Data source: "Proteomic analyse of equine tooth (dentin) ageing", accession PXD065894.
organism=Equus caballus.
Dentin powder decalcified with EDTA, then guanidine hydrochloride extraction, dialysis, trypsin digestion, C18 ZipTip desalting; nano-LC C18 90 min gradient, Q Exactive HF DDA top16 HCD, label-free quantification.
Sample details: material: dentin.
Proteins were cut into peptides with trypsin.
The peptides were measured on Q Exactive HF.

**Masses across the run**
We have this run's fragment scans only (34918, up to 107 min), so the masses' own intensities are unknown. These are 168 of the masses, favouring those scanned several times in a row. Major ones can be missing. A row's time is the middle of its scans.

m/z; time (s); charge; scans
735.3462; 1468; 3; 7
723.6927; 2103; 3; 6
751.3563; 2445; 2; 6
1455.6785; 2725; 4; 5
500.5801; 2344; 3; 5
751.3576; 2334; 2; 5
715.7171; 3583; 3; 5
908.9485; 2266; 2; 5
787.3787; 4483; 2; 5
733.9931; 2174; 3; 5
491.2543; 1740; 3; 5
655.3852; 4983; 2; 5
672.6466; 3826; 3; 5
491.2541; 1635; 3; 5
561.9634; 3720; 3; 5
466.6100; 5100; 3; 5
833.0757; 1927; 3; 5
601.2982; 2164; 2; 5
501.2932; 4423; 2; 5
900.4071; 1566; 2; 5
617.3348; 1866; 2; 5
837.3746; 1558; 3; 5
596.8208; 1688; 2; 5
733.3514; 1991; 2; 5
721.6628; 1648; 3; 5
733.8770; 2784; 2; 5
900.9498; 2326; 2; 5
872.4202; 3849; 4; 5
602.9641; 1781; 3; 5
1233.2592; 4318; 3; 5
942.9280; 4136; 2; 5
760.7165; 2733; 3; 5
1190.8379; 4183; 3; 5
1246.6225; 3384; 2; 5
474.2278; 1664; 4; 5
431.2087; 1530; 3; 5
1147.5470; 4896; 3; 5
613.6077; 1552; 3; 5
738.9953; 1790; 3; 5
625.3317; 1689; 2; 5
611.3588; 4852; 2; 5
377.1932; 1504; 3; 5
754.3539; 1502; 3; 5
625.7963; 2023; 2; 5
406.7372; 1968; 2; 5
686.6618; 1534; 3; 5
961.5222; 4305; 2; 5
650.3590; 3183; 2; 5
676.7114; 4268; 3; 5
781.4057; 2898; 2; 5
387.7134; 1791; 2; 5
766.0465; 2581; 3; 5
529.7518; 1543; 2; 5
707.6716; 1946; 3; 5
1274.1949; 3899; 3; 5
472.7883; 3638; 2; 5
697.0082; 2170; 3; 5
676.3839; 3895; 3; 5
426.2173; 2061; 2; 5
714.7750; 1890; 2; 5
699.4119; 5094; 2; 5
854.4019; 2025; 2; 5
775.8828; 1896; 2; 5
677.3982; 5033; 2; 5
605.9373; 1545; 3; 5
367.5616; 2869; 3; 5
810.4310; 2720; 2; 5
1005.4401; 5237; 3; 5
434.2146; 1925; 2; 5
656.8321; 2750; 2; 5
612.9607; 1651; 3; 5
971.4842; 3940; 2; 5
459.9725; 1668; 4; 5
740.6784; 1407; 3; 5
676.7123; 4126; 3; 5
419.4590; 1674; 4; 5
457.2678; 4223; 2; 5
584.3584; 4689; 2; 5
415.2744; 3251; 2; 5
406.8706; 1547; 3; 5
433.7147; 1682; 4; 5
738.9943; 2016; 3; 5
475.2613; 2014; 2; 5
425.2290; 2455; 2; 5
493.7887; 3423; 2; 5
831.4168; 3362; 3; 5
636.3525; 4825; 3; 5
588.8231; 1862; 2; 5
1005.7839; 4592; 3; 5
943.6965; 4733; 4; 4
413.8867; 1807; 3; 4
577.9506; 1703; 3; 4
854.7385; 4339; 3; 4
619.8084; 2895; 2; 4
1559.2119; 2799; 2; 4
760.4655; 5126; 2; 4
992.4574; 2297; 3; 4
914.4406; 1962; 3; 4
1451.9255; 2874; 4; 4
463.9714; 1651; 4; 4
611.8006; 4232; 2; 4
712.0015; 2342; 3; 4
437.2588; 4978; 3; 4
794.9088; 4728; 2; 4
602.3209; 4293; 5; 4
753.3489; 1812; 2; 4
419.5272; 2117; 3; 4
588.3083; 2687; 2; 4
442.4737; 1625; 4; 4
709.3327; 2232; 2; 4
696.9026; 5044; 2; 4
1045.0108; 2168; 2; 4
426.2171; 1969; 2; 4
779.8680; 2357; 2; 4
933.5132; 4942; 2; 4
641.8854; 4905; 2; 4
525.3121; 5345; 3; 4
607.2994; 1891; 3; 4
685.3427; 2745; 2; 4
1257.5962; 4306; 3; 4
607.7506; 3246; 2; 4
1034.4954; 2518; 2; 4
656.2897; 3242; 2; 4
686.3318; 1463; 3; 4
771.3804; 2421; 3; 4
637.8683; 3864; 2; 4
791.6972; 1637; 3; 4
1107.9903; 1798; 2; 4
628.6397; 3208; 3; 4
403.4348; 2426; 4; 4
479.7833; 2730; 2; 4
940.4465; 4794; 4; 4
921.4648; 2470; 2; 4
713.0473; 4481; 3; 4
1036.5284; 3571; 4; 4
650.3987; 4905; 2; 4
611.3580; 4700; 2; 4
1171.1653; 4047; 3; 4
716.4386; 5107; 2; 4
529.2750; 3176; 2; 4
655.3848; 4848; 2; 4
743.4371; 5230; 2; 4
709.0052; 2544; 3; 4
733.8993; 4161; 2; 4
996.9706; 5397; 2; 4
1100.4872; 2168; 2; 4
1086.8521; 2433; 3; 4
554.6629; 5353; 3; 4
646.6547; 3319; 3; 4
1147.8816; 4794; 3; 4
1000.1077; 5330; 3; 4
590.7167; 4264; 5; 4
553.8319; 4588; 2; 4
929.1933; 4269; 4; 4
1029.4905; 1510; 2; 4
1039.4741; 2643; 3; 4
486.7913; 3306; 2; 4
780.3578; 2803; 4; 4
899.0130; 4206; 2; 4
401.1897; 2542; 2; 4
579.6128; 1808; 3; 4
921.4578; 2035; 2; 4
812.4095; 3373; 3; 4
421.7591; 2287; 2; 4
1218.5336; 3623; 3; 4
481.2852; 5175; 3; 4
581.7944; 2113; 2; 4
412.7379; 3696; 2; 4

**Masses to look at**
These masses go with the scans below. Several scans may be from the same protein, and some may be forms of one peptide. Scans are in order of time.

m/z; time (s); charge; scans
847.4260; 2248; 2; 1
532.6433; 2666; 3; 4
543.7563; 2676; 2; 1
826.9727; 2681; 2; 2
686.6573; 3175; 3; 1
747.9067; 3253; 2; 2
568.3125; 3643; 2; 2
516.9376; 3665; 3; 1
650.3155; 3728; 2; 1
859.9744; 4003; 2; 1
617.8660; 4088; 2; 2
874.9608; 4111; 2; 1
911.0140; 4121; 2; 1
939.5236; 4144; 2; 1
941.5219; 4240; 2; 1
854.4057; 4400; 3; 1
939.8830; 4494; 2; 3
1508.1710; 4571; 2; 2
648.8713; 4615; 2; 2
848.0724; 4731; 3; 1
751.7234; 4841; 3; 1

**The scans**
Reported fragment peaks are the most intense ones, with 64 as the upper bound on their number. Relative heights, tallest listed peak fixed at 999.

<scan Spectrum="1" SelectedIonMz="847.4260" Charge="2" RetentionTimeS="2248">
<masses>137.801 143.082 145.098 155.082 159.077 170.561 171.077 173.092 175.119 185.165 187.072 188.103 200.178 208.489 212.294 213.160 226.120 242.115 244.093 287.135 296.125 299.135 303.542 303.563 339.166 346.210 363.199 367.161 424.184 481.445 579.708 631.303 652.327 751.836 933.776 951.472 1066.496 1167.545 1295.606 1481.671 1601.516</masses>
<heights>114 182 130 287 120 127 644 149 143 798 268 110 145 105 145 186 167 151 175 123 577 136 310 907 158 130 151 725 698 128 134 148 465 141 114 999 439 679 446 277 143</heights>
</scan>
Matches:
* VLGEGATDGEISTTSTR - probable
Protein: Protein AMBP (AMBP, A0A5F5PEG5)
Fragment matches: 175.119 (y1), 185.165 (a2), 213.160 (b2), 244.093 (internal GEG), 363.199 (y3), 652.327 (y6), 951.472 (y9), 1066.496 (y10), 1167.545 (y11), 1295.606 (y13), 1481.671 (y15)

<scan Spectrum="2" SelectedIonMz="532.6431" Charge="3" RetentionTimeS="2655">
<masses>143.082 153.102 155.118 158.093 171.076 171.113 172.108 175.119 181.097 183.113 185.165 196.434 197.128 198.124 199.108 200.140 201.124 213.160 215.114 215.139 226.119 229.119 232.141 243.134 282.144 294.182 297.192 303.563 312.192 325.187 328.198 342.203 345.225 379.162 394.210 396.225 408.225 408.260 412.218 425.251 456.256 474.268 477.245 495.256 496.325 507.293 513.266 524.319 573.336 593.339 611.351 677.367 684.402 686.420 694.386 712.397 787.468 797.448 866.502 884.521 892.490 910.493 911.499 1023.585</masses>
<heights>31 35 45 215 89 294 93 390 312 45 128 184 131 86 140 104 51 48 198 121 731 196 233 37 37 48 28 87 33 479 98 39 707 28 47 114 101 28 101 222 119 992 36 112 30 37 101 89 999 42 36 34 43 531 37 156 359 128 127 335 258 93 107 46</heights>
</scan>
Matches:
* KAPQVSTPTLVEIGR - secure
Protein: Albumin (ALB, P35747)
Fragment matches: 158.093 (y1-NH3), 171.113 (internal IG), 175.119 (y1), 181.097 (internal TP-H2O), 183.113 (b2-NH3), 185.165 (internal LV-CO), 197.128 (internal TL-H2O), 198.124 (internal PQ-CO), 199.108 (internal TP), 200.140 (b2), 201.124 (internal VE-CO), 213.160 (internal LV), 215.114 (y2-NH3), 215.139 (internal TL), 226.119 (internal PQ), 229.119 (internal VE), 232.141 (y2), 243.134 (internal EI), 294.182 (internal PTL-H2O), 297.192 (b3), 312.192 (internal PTL), 325.187 (internal PQV), 328.198 (y3-NH3), 342.203 (internal LVE), 345.225 (y3), 396.225 (b8-H2O++), 408.225 (b4-NH3), 412.218 (internal PQVS), 425.251 (b4), 456.256 (y4-H2O), 474.268 (y4), 496.325 (a5), 507.293 (b5-NH3), 513.266 (internal PQVST), 524.319 (b5), 573.336 (y5), 593.339 (b6-H2O), 611.351 (b6), 684.402 (a7), 686.420 (y6), 694.386 (b7-H2O), 712.397 (b7), 787.468 (y7), 884.521 (y8), 892.490 (b9-H2O), 910.493 (b9), 911.499 (b9 isotope), 1023.585 (b10)

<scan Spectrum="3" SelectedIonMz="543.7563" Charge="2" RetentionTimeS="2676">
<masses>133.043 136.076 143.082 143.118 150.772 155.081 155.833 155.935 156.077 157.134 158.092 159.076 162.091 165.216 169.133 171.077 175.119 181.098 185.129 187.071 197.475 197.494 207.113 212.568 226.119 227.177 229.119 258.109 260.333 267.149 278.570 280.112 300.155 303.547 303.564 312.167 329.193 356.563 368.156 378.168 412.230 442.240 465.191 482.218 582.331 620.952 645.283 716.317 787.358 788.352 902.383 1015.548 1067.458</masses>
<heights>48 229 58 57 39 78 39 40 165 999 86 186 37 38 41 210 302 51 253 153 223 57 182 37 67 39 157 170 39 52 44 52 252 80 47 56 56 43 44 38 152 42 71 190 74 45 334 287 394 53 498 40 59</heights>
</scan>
Matches:
* ALDAAYC[Carbamidomethyl]FR - secure
Protein: Transforming growth factor beta (TGFB2, F6WJJ3)
Fragment matches: 133.043 (immonium C(cam)), 136.076 (immonium Y), 143.082 (internal AA), 157.134 (a2), 158.092 (y1-NH3), 159.076 (internal DA-CO), 175.119 (y1), 185.129 (b2), 187.071 (internal DA), 229.119 (internal LD), 258.109 (internal DAA), 300.155 (b3), 465.191 (y3-NH3), 482.218 (y3), 645.283 (y4), 716.317 (y5), 787.358 (y6), 902.383 (y7)

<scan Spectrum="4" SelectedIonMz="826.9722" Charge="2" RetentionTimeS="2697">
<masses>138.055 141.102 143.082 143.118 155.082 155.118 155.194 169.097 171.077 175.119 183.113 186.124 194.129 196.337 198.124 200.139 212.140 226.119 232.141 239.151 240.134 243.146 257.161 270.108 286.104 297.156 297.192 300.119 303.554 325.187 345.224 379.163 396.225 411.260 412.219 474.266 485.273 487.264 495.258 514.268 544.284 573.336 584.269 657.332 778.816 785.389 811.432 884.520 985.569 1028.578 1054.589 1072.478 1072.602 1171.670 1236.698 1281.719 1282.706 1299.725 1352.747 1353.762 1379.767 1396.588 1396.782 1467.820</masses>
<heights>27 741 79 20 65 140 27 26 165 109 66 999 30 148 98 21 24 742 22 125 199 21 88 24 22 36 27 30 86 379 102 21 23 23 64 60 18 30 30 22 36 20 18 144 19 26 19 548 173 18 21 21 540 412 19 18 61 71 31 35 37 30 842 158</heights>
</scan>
Against scan 2, the neutral mass is about 57.02 Da heavier. Recurring here: that scan's y1, y2, y3, y4, y5 and y8. Shifted by that mass: scan 2's b2 to 257.161.
Matches:
* [Carbamidomethyl]-KAPQVSTPTLVEIGR - probable
Protein: Albumin (ALB, P35747)
Fragment matches: 141.102 (internal AP-CO), 169.097 (internal AP), 175.119 (y1), 186.124 (b1), 198.124 (internal PQ-CO), 226.119 (internal PQ), 232.141 (y2), 239.151 (b2-H2O), 240.134 (b2-NH3), 257.161 (b2), 297.156 (internal APQ), 325.187 (internal PQV), 345.224 (y3), 396.225 (internal APQV), 411.260 (internal PTLV), 412.219 (internal PQVS), 474.266 (y4), 573.336 (y5), 884.520 (y8), 985.569 (y9), 1054.589 (y10-H2O), 1072.602 (y10), 1171.670 (y11), 1281.719 (y12-H2O), 1282.706 (y12-NH3), 1299.725 (y12), 1379.767 (y13-NH3), 1396.782 (y13), 1467.820 (y14)

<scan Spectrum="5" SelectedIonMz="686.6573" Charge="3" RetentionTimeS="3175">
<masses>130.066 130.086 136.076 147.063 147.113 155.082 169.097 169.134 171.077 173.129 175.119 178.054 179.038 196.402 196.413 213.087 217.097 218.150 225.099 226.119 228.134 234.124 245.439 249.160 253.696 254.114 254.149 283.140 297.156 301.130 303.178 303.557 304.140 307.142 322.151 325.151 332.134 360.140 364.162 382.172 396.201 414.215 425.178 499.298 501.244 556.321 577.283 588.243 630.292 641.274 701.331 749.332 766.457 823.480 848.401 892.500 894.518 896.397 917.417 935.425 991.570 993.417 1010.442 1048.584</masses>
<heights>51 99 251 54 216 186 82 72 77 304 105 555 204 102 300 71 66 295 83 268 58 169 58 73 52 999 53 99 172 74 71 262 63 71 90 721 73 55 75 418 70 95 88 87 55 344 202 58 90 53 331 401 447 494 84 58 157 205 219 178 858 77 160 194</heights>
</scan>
Matches:
* LYHSEAFSINFGDTEEAK - secure
Protein: Serpin family A member 1 (SERPINA1, A0A5F5PRE7)
Fragment matches: 130.086 (y1-NH3), 136.076 (immonium Y), 147.113 (y1), 218.150 (y2), 249.160 (a2), 360.140 (internal TEE), 396.201 (b3-H2O), 414.215 (b3), 425.178 (internal HSEA), 501.244 (b4), 577.283 (y5), 630.292 (b5), 701.331 (b6), 749.332 (y7), 848.401 (b7), 896.397 (y8), 917.417 (b8-H2O), 935.425 (b8), 993.417 (y9-NH3), 1010.442 (y9)

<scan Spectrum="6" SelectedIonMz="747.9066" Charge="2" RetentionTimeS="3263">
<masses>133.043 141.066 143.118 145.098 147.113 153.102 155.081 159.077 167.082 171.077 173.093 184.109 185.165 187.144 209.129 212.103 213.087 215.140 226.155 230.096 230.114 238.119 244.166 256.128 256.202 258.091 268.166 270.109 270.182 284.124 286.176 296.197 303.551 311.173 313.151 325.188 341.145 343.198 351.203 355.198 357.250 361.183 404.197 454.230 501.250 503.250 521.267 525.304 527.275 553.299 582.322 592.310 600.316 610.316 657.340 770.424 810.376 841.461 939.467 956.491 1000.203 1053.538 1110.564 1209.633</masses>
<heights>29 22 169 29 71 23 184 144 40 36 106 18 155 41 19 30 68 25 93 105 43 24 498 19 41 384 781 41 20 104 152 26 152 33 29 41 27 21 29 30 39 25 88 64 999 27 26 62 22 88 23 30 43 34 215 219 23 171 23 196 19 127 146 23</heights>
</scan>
Matches:
* ATLVGPDALGVPC[Carbamidomethyl]PK - secure
Protein: Procollagen C-endopeptidase enhancer (PCOLCE, F6WZ69)
Fragment matches: 133.043 (immonium C(cam)), 145.098 (a2), 147.113 (y1), 155.081 (b2-H2O), 173.093 (b2), 187.144 (internal TL-CO), 213.087 (internal PD), 215.140 (internal TL), 226.155 (y2-H2O), 230.096 (internal PC[Carbamidomethyl]-CO), 244.166 (y2), 258.091 (internal PC[Carbamidomethyl]), 268.166 (b3-H2O), 270.109 (internal GPD), 270.182 (internal LVG), 284.124 (internal PDA), 286.176 (b3), 341.145 (internal GPDA), 404.197 (y3), 454.230 (internal PDALG), 501.250 (y4), 527.275 (y10++), 553.299 (internal PDALGV), 600.316 (y5), 657.340 (y6), 770.424 (y7), 841.461 (y8), 939.467 (y9-NH3), 956.491 (y9), 1053.538 (y10), 1110.564 (y11), 1209.633 (y12)

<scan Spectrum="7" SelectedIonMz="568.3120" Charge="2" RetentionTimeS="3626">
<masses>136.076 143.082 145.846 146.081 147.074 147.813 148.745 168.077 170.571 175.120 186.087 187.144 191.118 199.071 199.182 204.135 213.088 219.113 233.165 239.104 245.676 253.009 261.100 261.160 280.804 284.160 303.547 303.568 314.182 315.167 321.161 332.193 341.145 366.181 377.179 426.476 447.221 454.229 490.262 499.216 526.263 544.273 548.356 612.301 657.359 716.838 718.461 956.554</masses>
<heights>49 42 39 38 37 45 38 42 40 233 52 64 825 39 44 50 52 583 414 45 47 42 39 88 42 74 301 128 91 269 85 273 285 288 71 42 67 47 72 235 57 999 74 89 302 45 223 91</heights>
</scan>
Matches:
* AFFILPDQGK - secure
Protein: Serpin family A member 1 (SERPINA1, A0A5F5PRE7)
Fragment matches: 186.087 (internal QG), 191.118 (a2), 204.135 (y2), 213.088 (internal PD), 219.113 (b2), 233.165 (internal FI-CO), 261.160 (internal FI), 314.182 (y3-H2O), 315.167 (y3-NH3), 332.193 (y3), 341.145 (internal PDQ), 366.181 (b3), 447.221 (y4), 454.229 (internal LPDQ), 526.263 (y5-H2O), 544.273 (y5), 657.359 (y6)

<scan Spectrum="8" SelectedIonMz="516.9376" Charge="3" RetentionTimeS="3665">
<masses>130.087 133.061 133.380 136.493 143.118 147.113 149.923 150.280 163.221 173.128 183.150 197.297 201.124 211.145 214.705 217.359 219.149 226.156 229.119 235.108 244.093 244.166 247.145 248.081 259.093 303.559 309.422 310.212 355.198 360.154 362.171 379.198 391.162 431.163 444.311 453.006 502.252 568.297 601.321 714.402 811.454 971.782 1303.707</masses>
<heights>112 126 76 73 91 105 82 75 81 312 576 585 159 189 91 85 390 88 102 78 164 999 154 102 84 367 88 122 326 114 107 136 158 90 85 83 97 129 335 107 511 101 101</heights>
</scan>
Matches:
* VFDQFTPLVEEPK - secure
Protein: Albumin (ALB, P35747)
Fragment matches: 130.087 (y1-NH3), 147.113 (y1), 183.150 (internal PL-CO), 201.124 (internal VE-CO), 211.145 (internal PL), 219.149 (a2), 226.156 (y2-H2O), 229.119 (internal VE), 244.093 (internal DQ), 244.166 (y2), 247.145 (b2), 259.093 (internal EE), 310.212 (internal PLV), 355.198 (y3-H2O), 362.171 (b3), 391.162 (internal FDQ), 502.252 (y4), 568.297 (internal PLVEE), 601.321 (y5), 714.402 (y6), 811.454 (y7)

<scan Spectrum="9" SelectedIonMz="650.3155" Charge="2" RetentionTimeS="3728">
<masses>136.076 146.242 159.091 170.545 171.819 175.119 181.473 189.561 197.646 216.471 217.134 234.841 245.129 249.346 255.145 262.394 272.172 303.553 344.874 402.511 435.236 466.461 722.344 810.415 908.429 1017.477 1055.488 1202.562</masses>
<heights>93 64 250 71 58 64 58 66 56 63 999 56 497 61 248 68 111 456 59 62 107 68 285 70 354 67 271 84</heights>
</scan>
Matches:
* PFFWGTEYPR - secure
Protein: Phosphate regulating endopeptidase X-linked (PHEX, F6ZQA0)
Fragment matches: 136.076 (immonium Y), 159.091 (immonium W), 175.119 (y1), 217.134 (a2), 245.129 (b2), 255.145 (y2-NH3), 272.172 (y2), 435.236 (y3), 722.344 (y6), 908.429 (y7), 1055.488 (y8), 1202.562 (y9)

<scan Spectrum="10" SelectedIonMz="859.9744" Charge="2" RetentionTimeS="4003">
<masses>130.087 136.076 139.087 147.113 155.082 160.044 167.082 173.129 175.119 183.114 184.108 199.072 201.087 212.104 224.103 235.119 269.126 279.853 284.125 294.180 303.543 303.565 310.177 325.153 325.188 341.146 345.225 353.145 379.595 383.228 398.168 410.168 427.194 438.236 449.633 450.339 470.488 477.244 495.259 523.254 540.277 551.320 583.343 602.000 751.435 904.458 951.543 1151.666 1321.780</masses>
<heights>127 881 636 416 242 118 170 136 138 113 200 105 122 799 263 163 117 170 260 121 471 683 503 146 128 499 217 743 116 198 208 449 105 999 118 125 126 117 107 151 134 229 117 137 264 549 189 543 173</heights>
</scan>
Matches:
* [Carbamidomethyl]-GPGEGLTVTVSLIGAYK - uncertain
Protein: Procollagen C-endopeptidase enhancer (PCOLCE, F6WZ69), if the peptide is right
Fragment matches: 130.087 (y1-NH3), 136.076 (immonium Y), 147.113 (y1), 155.082 (internal PG), 184.108 (a2), 212.104 (b2), 269.126 (b3), 284.125 (internal PGE), 310.177 (y2), 341.146 (internal PGEG), 398.168 (b4), 438.236 (y4), 551.320 (y5), 751.435 (y7), 951.543 (y9), 1151.666 (y11), 1321.780 (y13)

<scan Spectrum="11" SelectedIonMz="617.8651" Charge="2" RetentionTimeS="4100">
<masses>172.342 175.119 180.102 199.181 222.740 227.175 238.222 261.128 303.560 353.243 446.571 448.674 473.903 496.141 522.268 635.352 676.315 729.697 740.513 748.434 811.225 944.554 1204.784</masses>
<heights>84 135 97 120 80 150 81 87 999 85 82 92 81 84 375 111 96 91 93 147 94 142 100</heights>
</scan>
Matches:
* LLLM[Oxidation]LLPSYR - secure
Protein: Transforming growth factor beta (TGFB2, F6WJJ3)
Fragment matches: 175.119 (y1), 199.181 (a2), 227.175 (b2), 522.268 (y4), 635.352 (y5), 748.434 (y6), 944.554 (y8-CH4SO)

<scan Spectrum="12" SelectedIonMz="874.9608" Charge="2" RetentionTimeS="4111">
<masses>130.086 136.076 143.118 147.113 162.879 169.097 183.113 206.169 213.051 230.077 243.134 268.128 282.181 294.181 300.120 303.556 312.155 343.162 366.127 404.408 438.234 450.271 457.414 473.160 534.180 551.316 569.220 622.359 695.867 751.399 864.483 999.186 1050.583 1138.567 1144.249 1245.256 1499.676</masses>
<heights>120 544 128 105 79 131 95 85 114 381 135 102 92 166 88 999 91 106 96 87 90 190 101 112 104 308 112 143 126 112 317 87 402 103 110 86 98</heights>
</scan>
Matches:
* LNDNEISVLEATGVFK - secure
Protein: Slit homolog 3 protein (SLIT3, A0A9L0THH5)
Fragment matches: 130.086 (y1-NH3), 147.113 (y1), 294.181 (y2), 343.162 (b3), 450.271 (y4), 473.160 (internal NDNE), 551.316 (y5), 569.220 (b5-NH3), 622.359 (y6), 751.399 (y7), 864.483 (y8), 1050.583 (y10)

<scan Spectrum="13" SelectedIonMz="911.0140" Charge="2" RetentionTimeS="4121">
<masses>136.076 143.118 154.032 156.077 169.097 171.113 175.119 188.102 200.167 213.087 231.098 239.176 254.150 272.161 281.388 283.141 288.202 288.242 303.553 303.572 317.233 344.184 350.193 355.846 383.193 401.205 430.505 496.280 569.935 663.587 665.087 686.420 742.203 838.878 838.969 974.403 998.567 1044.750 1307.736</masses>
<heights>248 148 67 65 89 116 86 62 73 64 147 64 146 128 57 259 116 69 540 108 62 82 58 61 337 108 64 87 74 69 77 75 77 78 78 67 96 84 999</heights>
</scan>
Matches:
* GLTEIPANLPEGIVEIR - probable
Protein: Slit homolog 3 protein (SLIT3, A0A9L0THH5)
Fragment matches: 143.118 (a2), 169.097 (internal PA), 171.113 (b2), 175.119 (y1), 213.087 (internal TE-H2O), 231.098 (internal TE), 254.150 (b3-H2O), 272.161 (b3), 283.141 (internal PAN), 288.202 (y2), 344.184 (internal LTE), 383.193 (b4-H2O), 401.205 (b4), 496.280 (b5-H2O), 686.420 (y6), 1307.736 (y12)

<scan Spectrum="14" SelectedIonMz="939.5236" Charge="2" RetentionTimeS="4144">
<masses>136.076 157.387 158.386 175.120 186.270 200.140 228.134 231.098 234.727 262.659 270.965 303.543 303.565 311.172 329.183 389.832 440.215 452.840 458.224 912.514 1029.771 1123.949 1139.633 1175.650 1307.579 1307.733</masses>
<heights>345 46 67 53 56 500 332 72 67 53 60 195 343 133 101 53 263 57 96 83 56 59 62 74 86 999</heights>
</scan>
Matches:
* [Carbamidomethyl]-GLTEIPANLPEGIVEIR - outside chance
Protein: Slit homolog 3 protein (SLIT3, A0A9L0THH5), if the peptide is right
Fragment matches: 175.120 (y1), 200.140 (a2), 228.134 (b2), 231.098 (internal TE), 311.172 (b3-H2O), 329.183 (b3), 440.215 (b4-H2O), 458.224 (b4), 912.514 (y8), 1139.633 (y10), 1307.733 (y12)

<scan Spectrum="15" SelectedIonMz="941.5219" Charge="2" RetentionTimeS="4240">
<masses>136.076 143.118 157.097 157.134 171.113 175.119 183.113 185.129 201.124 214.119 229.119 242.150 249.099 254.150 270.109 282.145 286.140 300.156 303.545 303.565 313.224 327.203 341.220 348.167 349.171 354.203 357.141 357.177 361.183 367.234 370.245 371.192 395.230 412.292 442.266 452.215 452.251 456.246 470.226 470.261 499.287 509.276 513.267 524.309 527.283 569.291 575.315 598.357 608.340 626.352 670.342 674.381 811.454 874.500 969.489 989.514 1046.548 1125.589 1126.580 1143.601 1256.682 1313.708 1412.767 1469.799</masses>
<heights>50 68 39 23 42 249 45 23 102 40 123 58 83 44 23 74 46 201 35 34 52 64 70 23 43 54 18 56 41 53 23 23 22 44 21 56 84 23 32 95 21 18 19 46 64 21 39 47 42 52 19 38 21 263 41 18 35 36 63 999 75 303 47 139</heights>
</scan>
Matches:
* EVALGVGIPGDSIVTLADR - secure
Protein: Protein AMBP (AMBP, A0A5F5PEG5)
Fragment matches: 143.118 (internal VA-CO), 157.097 (internal GV), 157.134 (internal AL-CO), 171.113 (internal VA), 175.119 (y1), 185.129 (internal AL), 201.124 (a2), 214.119 (internal GVG), 229.119 (b2), 242.150 (internal ALG), 270.109 (internal PGD), 282.145 (b3-H2O), 300.156 (b3), 327.203 (internal LGVG), 341.220 (internal VALG), 357.141 (internal PGDS), 361.183 (y3), 367.234 (internal VGIP), 395.230 (b4-H2O), 442.266 (a5), 452.251 (b5-H2O), 470.226 (internal PGDSI), 470.261 (b5), 569.291 (internal PGDSIV), 575.315 (y5), 598.357 (a7), 608.340 (b7-H2O), 626.352 (b7), 674.381 (y6), 874.500 (y8), 1046.548 (y10), 1125.589 (y11-H2O), 1126.580 (y11-NH3), 1143.601 (y11), 1256.682 (y12), 1313.708 (y13), 1412.767 (y14), 1469.799 (y15)

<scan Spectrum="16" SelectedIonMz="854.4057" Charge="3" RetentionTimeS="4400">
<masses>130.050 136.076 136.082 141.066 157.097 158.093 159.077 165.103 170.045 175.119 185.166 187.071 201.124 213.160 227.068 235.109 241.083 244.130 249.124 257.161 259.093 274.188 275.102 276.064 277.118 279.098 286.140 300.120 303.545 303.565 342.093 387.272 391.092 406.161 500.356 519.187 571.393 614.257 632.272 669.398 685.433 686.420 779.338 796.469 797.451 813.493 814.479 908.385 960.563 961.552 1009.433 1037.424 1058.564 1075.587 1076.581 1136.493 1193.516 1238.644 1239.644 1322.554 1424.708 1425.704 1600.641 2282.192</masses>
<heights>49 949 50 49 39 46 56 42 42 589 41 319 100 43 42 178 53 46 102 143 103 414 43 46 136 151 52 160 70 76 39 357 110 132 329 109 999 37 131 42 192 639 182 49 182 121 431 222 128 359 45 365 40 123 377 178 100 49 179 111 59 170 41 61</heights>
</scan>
Matches:
* KN[Deamidated]C[Carbamidomethyl]DLFEEVGEYDFQN[Deamidated]ALIVR - secure
Protein: Albumin (ALB, P35747)
Fragment matches: 136.076 (immonium Y), 157.097 (internal VG), 158.093 (y1-NH3), 159.077 (internal GE-CO), 175.119 (y1), 185.166 (internal IV-CO), 187.071 (internal GE), 213.160 (internal IV), 241.083 (internal EE-H2O), 244.130 (b2), 249.124 (internal FE-CO), 257.161 (y2-NH3), 259.093 (internal EE), 274.188 (y2), 276.064 (internal N[Deamidated]C[Carbamidomethyl]), 277.118 (internal FE), 279.098 (internal YD), 286.140 (internal EVG), 387.272 (y3), 391.092 (internal N[Deamidated]C[Carbamidomethyl]D), 406.161 (internal FEE), 500.356 (y4), 519.187 (b4), 571.393 (y5), 614.257 (b5-H2O), 632.272 (b5), 669.398 (y6-NH3), 686.420 (y6), 779.338 (b6), 797.451 (y7-NH3), 814.479 (y7), 908.385 (b7), 961.552 (y8), 1009.433 (a8), 1037.424 (b8), 1058.564 (y9-H2O), 1076.581 (y9), 1136.493 (b9), 1193.516 (b10), 1239.644 (y10), 1322.554 (b11), 1425.704 (y12), 1600.641 (b13)

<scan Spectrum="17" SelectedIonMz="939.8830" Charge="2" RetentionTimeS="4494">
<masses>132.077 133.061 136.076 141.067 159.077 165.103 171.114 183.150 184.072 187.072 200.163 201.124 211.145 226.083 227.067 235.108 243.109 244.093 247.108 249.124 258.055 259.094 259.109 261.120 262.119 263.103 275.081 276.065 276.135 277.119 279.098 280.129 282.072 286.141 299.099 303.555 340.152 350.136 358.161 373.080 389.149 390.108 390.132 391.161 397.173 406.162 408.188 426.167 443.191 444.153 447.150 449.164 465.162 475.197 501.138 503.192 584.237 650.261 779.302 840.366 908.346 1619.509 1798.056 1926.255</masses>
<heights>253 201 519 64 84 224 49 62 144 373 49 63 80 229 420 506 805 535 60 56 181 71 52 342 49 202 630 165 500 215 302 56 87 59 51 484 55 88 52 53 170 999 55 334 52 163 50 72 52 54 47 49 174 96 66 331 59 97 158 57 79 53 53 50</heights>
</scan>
Matches:
* NC[Carbamidomethyl]DLFEEVGEYDFQN - secure
Protein: Albumin (ALB, P35747)
Fragment matches: 133.061 (y1), 136.076 (immonium Y), 243.109 (y2-H2O), 244.093 (y2-NH3), 258.055 (b2-NH3), 261.120 (y2), 275.081 (b2), 286.141 (internal EVG), 340.152 (internal EEV-H2O), 350.136 (internal GEY), 358.161 (internal EEV), 373.080 (b3-NH3), 389.149 (internal C[Carbamidomethyl]DL), 390.108 (b3), 391.161 (y3-NH3), 406.162 (internal FEE), 408.188 (y3), 426.167 (internal YDF), 465.162 (internal GEYD), 475.197 (a4), 503.192 (b4), 650.261 (b5), 779.302 (b6), 908.346 (b7)

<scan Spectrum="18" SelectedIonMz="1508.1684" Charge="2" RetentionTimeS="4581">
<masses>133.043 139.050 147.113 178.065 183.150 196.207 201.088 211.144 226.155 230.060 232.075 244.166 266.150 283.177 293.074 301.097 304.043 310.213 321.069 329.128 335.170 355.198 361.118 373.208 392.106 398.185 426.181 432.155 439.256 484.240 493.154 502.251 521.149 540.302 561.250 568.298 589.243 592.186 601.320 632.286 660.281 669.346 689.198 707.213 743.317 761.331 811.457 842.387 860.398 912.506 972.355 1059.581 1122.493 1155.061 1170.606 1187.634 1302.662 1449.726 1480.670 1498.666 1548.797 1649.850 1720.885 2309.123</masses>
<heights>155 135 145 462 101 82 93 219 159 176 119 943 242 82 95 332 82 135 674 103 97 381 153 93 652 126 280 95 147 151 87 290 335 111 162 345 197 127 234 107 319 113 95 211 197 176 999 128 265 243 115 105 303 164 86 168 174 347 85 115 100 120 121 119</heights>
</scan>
Against scan 8, this peptide measures about 1466.53 Da heavier. The peaks in common include scan 8's y1, y2, y4, y5 and y7.
Matches:
* C[Carbamidomethyl]C[Carbamidomethyl]AEADPPAC[Carbamidomethyl]YATVFDQFTPLVEEPK - secure
Protein: a variant or close relative of Albumin (ALB, P35747)
Fragment matches: 133.043 (a1), 147.113 (y1), 183.150 (internal PL-CO), 201.088 (internal AE), 211.144 (internal PL), 226.155 (y2-H2O), 232.075 (internal C[Carbamidomethyl]A), 244.166 (y2), 266.150 (internal PPA), 293.074 (a2), 310.213 (internal PLV), 321.069 (b2), 329.128 (internal PAC[Carbamidomethyl]), 355.198 (y3-H2O), 361.118 (internal C[Carbamidomethyl]AE), 373.208 (y3), 392.106 (b3), 426.181 (internal PPAC[Carbamidomethyl]), 432.155 (internal C[Carbamidomethyl]AEA), 439.256 (internal PLVE), 484.240 (y4-H2O), 493.154 (a4), 502.251 (y4), 521.149 (b4), 568.298 (internal PLVEE), 589.243 (internal PPAC[Carbamidomethyl]Y), 592.186 (b5), 601.320 (y5), 660.281 (internal PPAC[Carbamidomethyl]YA), 689.198 (b6-H2O), 707.213 (b6), 811.457 (y7), 912.506 (y8), 972.355 (b9), 1059.581 (y9), 1155.061 (y20++), 1170.606 (y10-NH3), 1187.634 (y10), 1302.662 (y11), 1449.726 (y12), 1548.797 (y13), 1649.850 (y14), 1720.885 (y15), 2309.123 (y20)

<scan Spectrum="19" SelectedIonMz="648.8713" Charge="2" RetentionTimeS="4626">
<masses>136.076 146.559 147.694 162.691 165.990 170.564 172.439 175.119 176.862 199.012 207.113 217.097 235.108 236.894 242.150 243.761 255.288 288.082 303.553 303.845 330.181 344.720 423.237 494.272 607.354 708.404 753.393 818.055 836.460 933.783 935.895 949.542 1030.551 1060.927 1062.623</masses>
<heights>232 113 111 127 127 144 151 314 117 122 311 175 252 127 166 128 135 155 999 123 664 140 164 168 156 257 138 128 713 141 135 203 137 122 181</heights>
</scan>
Matches:
* FSLLQTLATFR - secure
Protein: Phosphate regulating endopeptidase X-linked (PHEX, F6ZQA0)
Fragment matches: 175.119 (y1), 207.113 (a2), 217.097 (b2-H2O), 235.108 (b2), 242.150 (internal LQ), 330.181 (b3-H2O), 423.237 (y3), 494.272 (y4), 607.354 (y5), 708.404 (y6), 836.460 (y7), 949.542 (y8), 1062.623 (y9)

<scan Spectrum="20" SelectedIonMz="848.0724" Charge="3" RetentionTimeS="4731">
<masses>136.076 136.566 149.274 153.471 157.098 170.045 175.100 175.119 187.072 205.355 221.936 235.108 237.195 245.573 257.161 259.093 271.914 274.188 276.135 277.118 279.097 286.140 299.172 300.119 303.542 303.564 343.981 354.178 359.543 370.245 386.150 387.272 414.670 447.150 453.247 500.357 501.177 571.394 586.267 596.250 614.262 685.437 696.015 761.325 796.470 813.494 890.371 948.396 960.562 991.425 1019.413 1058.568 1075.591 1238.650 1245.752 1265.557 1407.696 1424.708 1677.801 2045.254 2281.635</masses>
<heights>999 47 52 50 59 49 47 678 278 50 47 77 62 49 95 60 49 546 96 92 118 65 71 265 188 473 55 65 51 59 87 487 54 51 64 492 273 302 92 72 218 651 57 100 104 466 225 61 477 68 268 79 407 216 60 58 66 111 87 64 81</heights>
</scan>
Against scan 16, this peptide measures about 19.00 Da lighter. Shared peaks include that scan's y1, y2, y3, y4 and y5.
Matches:
* KN[Ammonia-loss]C[Carbamidomethyl]DLFEEVGEYDFQNALIVR - favoured
Protein: Albumin (ALB, P35747), if the peptide is right
Fragment matches: 136.076 (immonium Y), 157.098 (internal VG), 175.119 (y1), 187.072 (internal GE), 257.161 (y2-NH3), 259.093 (internal EE), 274.188 (y2), 276.135 (internal FQ), 277.118 (internal FE), 279.097 (internal YD), 286.140 (internal EVG), 299.172 (internal NAL), 370.245 (y3-NH3), 386.150 (b3), 387.272 (y3), 500.357 (y4), 501.177 (b4), 571.394 (y5), 586.267 (a5), 596.250 (b5-H2O), 614.262 (b5), 685.437 (y6), 761.325 (b6), 796.470 (y7-NH3), 813.494 (y7), 890.371 (b7), 960.562 (y8), 991.425 (a8), 1019.413 (b8), 1058.568 (y9-NH3), 1075.591 (y9), 1238.650 (y10), 1407.696 (y12-NH3), 1424.708 (y12)

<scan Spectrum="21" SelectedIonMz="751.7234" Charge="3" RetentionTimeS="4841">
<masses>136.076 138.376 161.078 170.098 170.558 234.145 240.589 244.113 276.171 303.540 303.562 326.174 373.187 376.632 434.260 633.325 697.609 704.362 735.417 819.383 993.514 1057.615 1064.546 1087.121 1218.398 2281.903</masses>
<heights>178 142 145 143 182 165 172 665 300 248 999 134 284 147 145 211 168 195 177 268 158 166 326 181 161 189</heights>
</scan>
Matches:
* [Carbamidomethyl]-VFSLEADLSGIAEETSLTVSK - uncertain
Protein: a variant or close relative of Serpin family A member 1 (SERPINA1, A0A5F5PRE7), if the peptide is right
Fragment matches: 234.145 (y2), 276.171 (a2), 373.187 (b3-H2O), 434.260 (y4), 633.325 (b5), 704.362 (b6), 735.417 (y7), 819.383 (b7), 993.514 (y9), 1064.546 (y10)

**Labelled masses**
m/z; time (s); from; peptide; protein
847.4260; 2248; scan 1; VLGEGATDGEISTTSTR; AMBP
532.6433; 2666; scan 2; KAPQVSTPTLVEIGR; ALB
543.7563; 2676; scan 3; ALDAAYC[Carbamidomethyl]FR; TGFB2
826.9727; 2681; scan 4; [Carbamidomethyl]-KAPQVSTPTLVEIGR; ALB
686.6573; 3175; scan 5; LYHSEAFSINFGDTEEAK; SERPINA1
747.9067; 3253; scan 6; ATLVGPDALGVPC[Carbamidomethyl]PK; PCOLCE
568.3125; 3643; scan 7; AFFILPDQGK; SERPINA1
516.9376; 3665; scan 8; VFDQFTPLVEEPK; ALB
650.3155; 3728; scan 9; PFFWGTEYPR; PHEX
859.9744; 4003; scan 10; [Carbamidomethyl]-GPGEGLTVTVSLIGAYK (only a guess); PCOLCE, if the peptide is right
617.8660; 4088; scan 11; LLLM[Oxidation]LLPSYR; TGFB2
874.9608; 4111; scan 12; LNDNEISVLEATGVFK; SLIT3
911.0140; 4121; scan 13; GLTEIPANLPEGIVEIR; SLIT3
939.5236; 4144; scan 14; [Carbamidomethyl]-GLTEIPANLPEGIVEIR (only a guess); SLIT3, if the peptide is right
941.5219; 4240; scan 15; EVALGVGIPGDSIVTLADR; AMBP
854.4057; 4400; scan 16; KN[Deamidated]C[Carbamidomethyl]DLFEEVGEYDFQN[Deamidated]ALIVR; ALB
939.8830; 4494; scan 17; NC[Carbamidomethyl]DLFEEVGEYDFQN; ALB
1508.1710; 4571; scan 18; C[Carbamidomethyl]C[Carbamidomethyl]AEADPPAC[Carbamidomethyl]YATVFDQFTPLVEEPK; a variant or close relative of ALB
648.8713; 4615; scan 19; FSLLQTLATFR; PHEX
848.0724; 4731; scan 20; KN[Ammonia-loss]C[Carbamidomethyl]DLFEEVGEYDFQNALIVR (uncertain); ALB, if the peptide is right
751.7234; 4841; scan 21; [Carbamidomethyl]-VFSLEADLSGIAEETSLTVSK (only a guess); a variant or close relative of SERPINA1, if the peptide is right

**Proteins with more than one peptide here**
- Scans 1 and 15: 2 peptides of Protein AMBP (AMBP, A0A5F5PEG5). These scans cover residues 69-85 and 167-185 of its 352 residues.
- Scans 2, 4, 8, 16, 17 and 18: 5 peptides of Albumin (ALB, P35747) or of its close relatives. Scan 20 may belong here too.
- Scans 3 and 11: 2 peptides of Transforming growth factor beta (TGFB2, F6WJJ3). These scans cover residues 309-318 and 331-339 of its 442 residues.
- Scans 5 and 7: 2 peptides of Serpin family A member 1 (SERPINA1, A0A5F5PRE7). These scans cover residues 164-181 and 277-286 of its 462 residues. Scan 21 may belong here too.
- Scans 9 and 19: 2 peptides of Phosphate regulating endopeptidase X-linked (PHEX, F6ZQA0). These scans cover residues 185-195 and 558-567 of its 749 residues.
- Scans 12 and 13: 2 peptides of Slit homolog 3 protein (SLIT3, A0A9L0THH5). These scans cover residues 297-313 and 539-554 of its 1528 residues. Scan 14 may belong here too.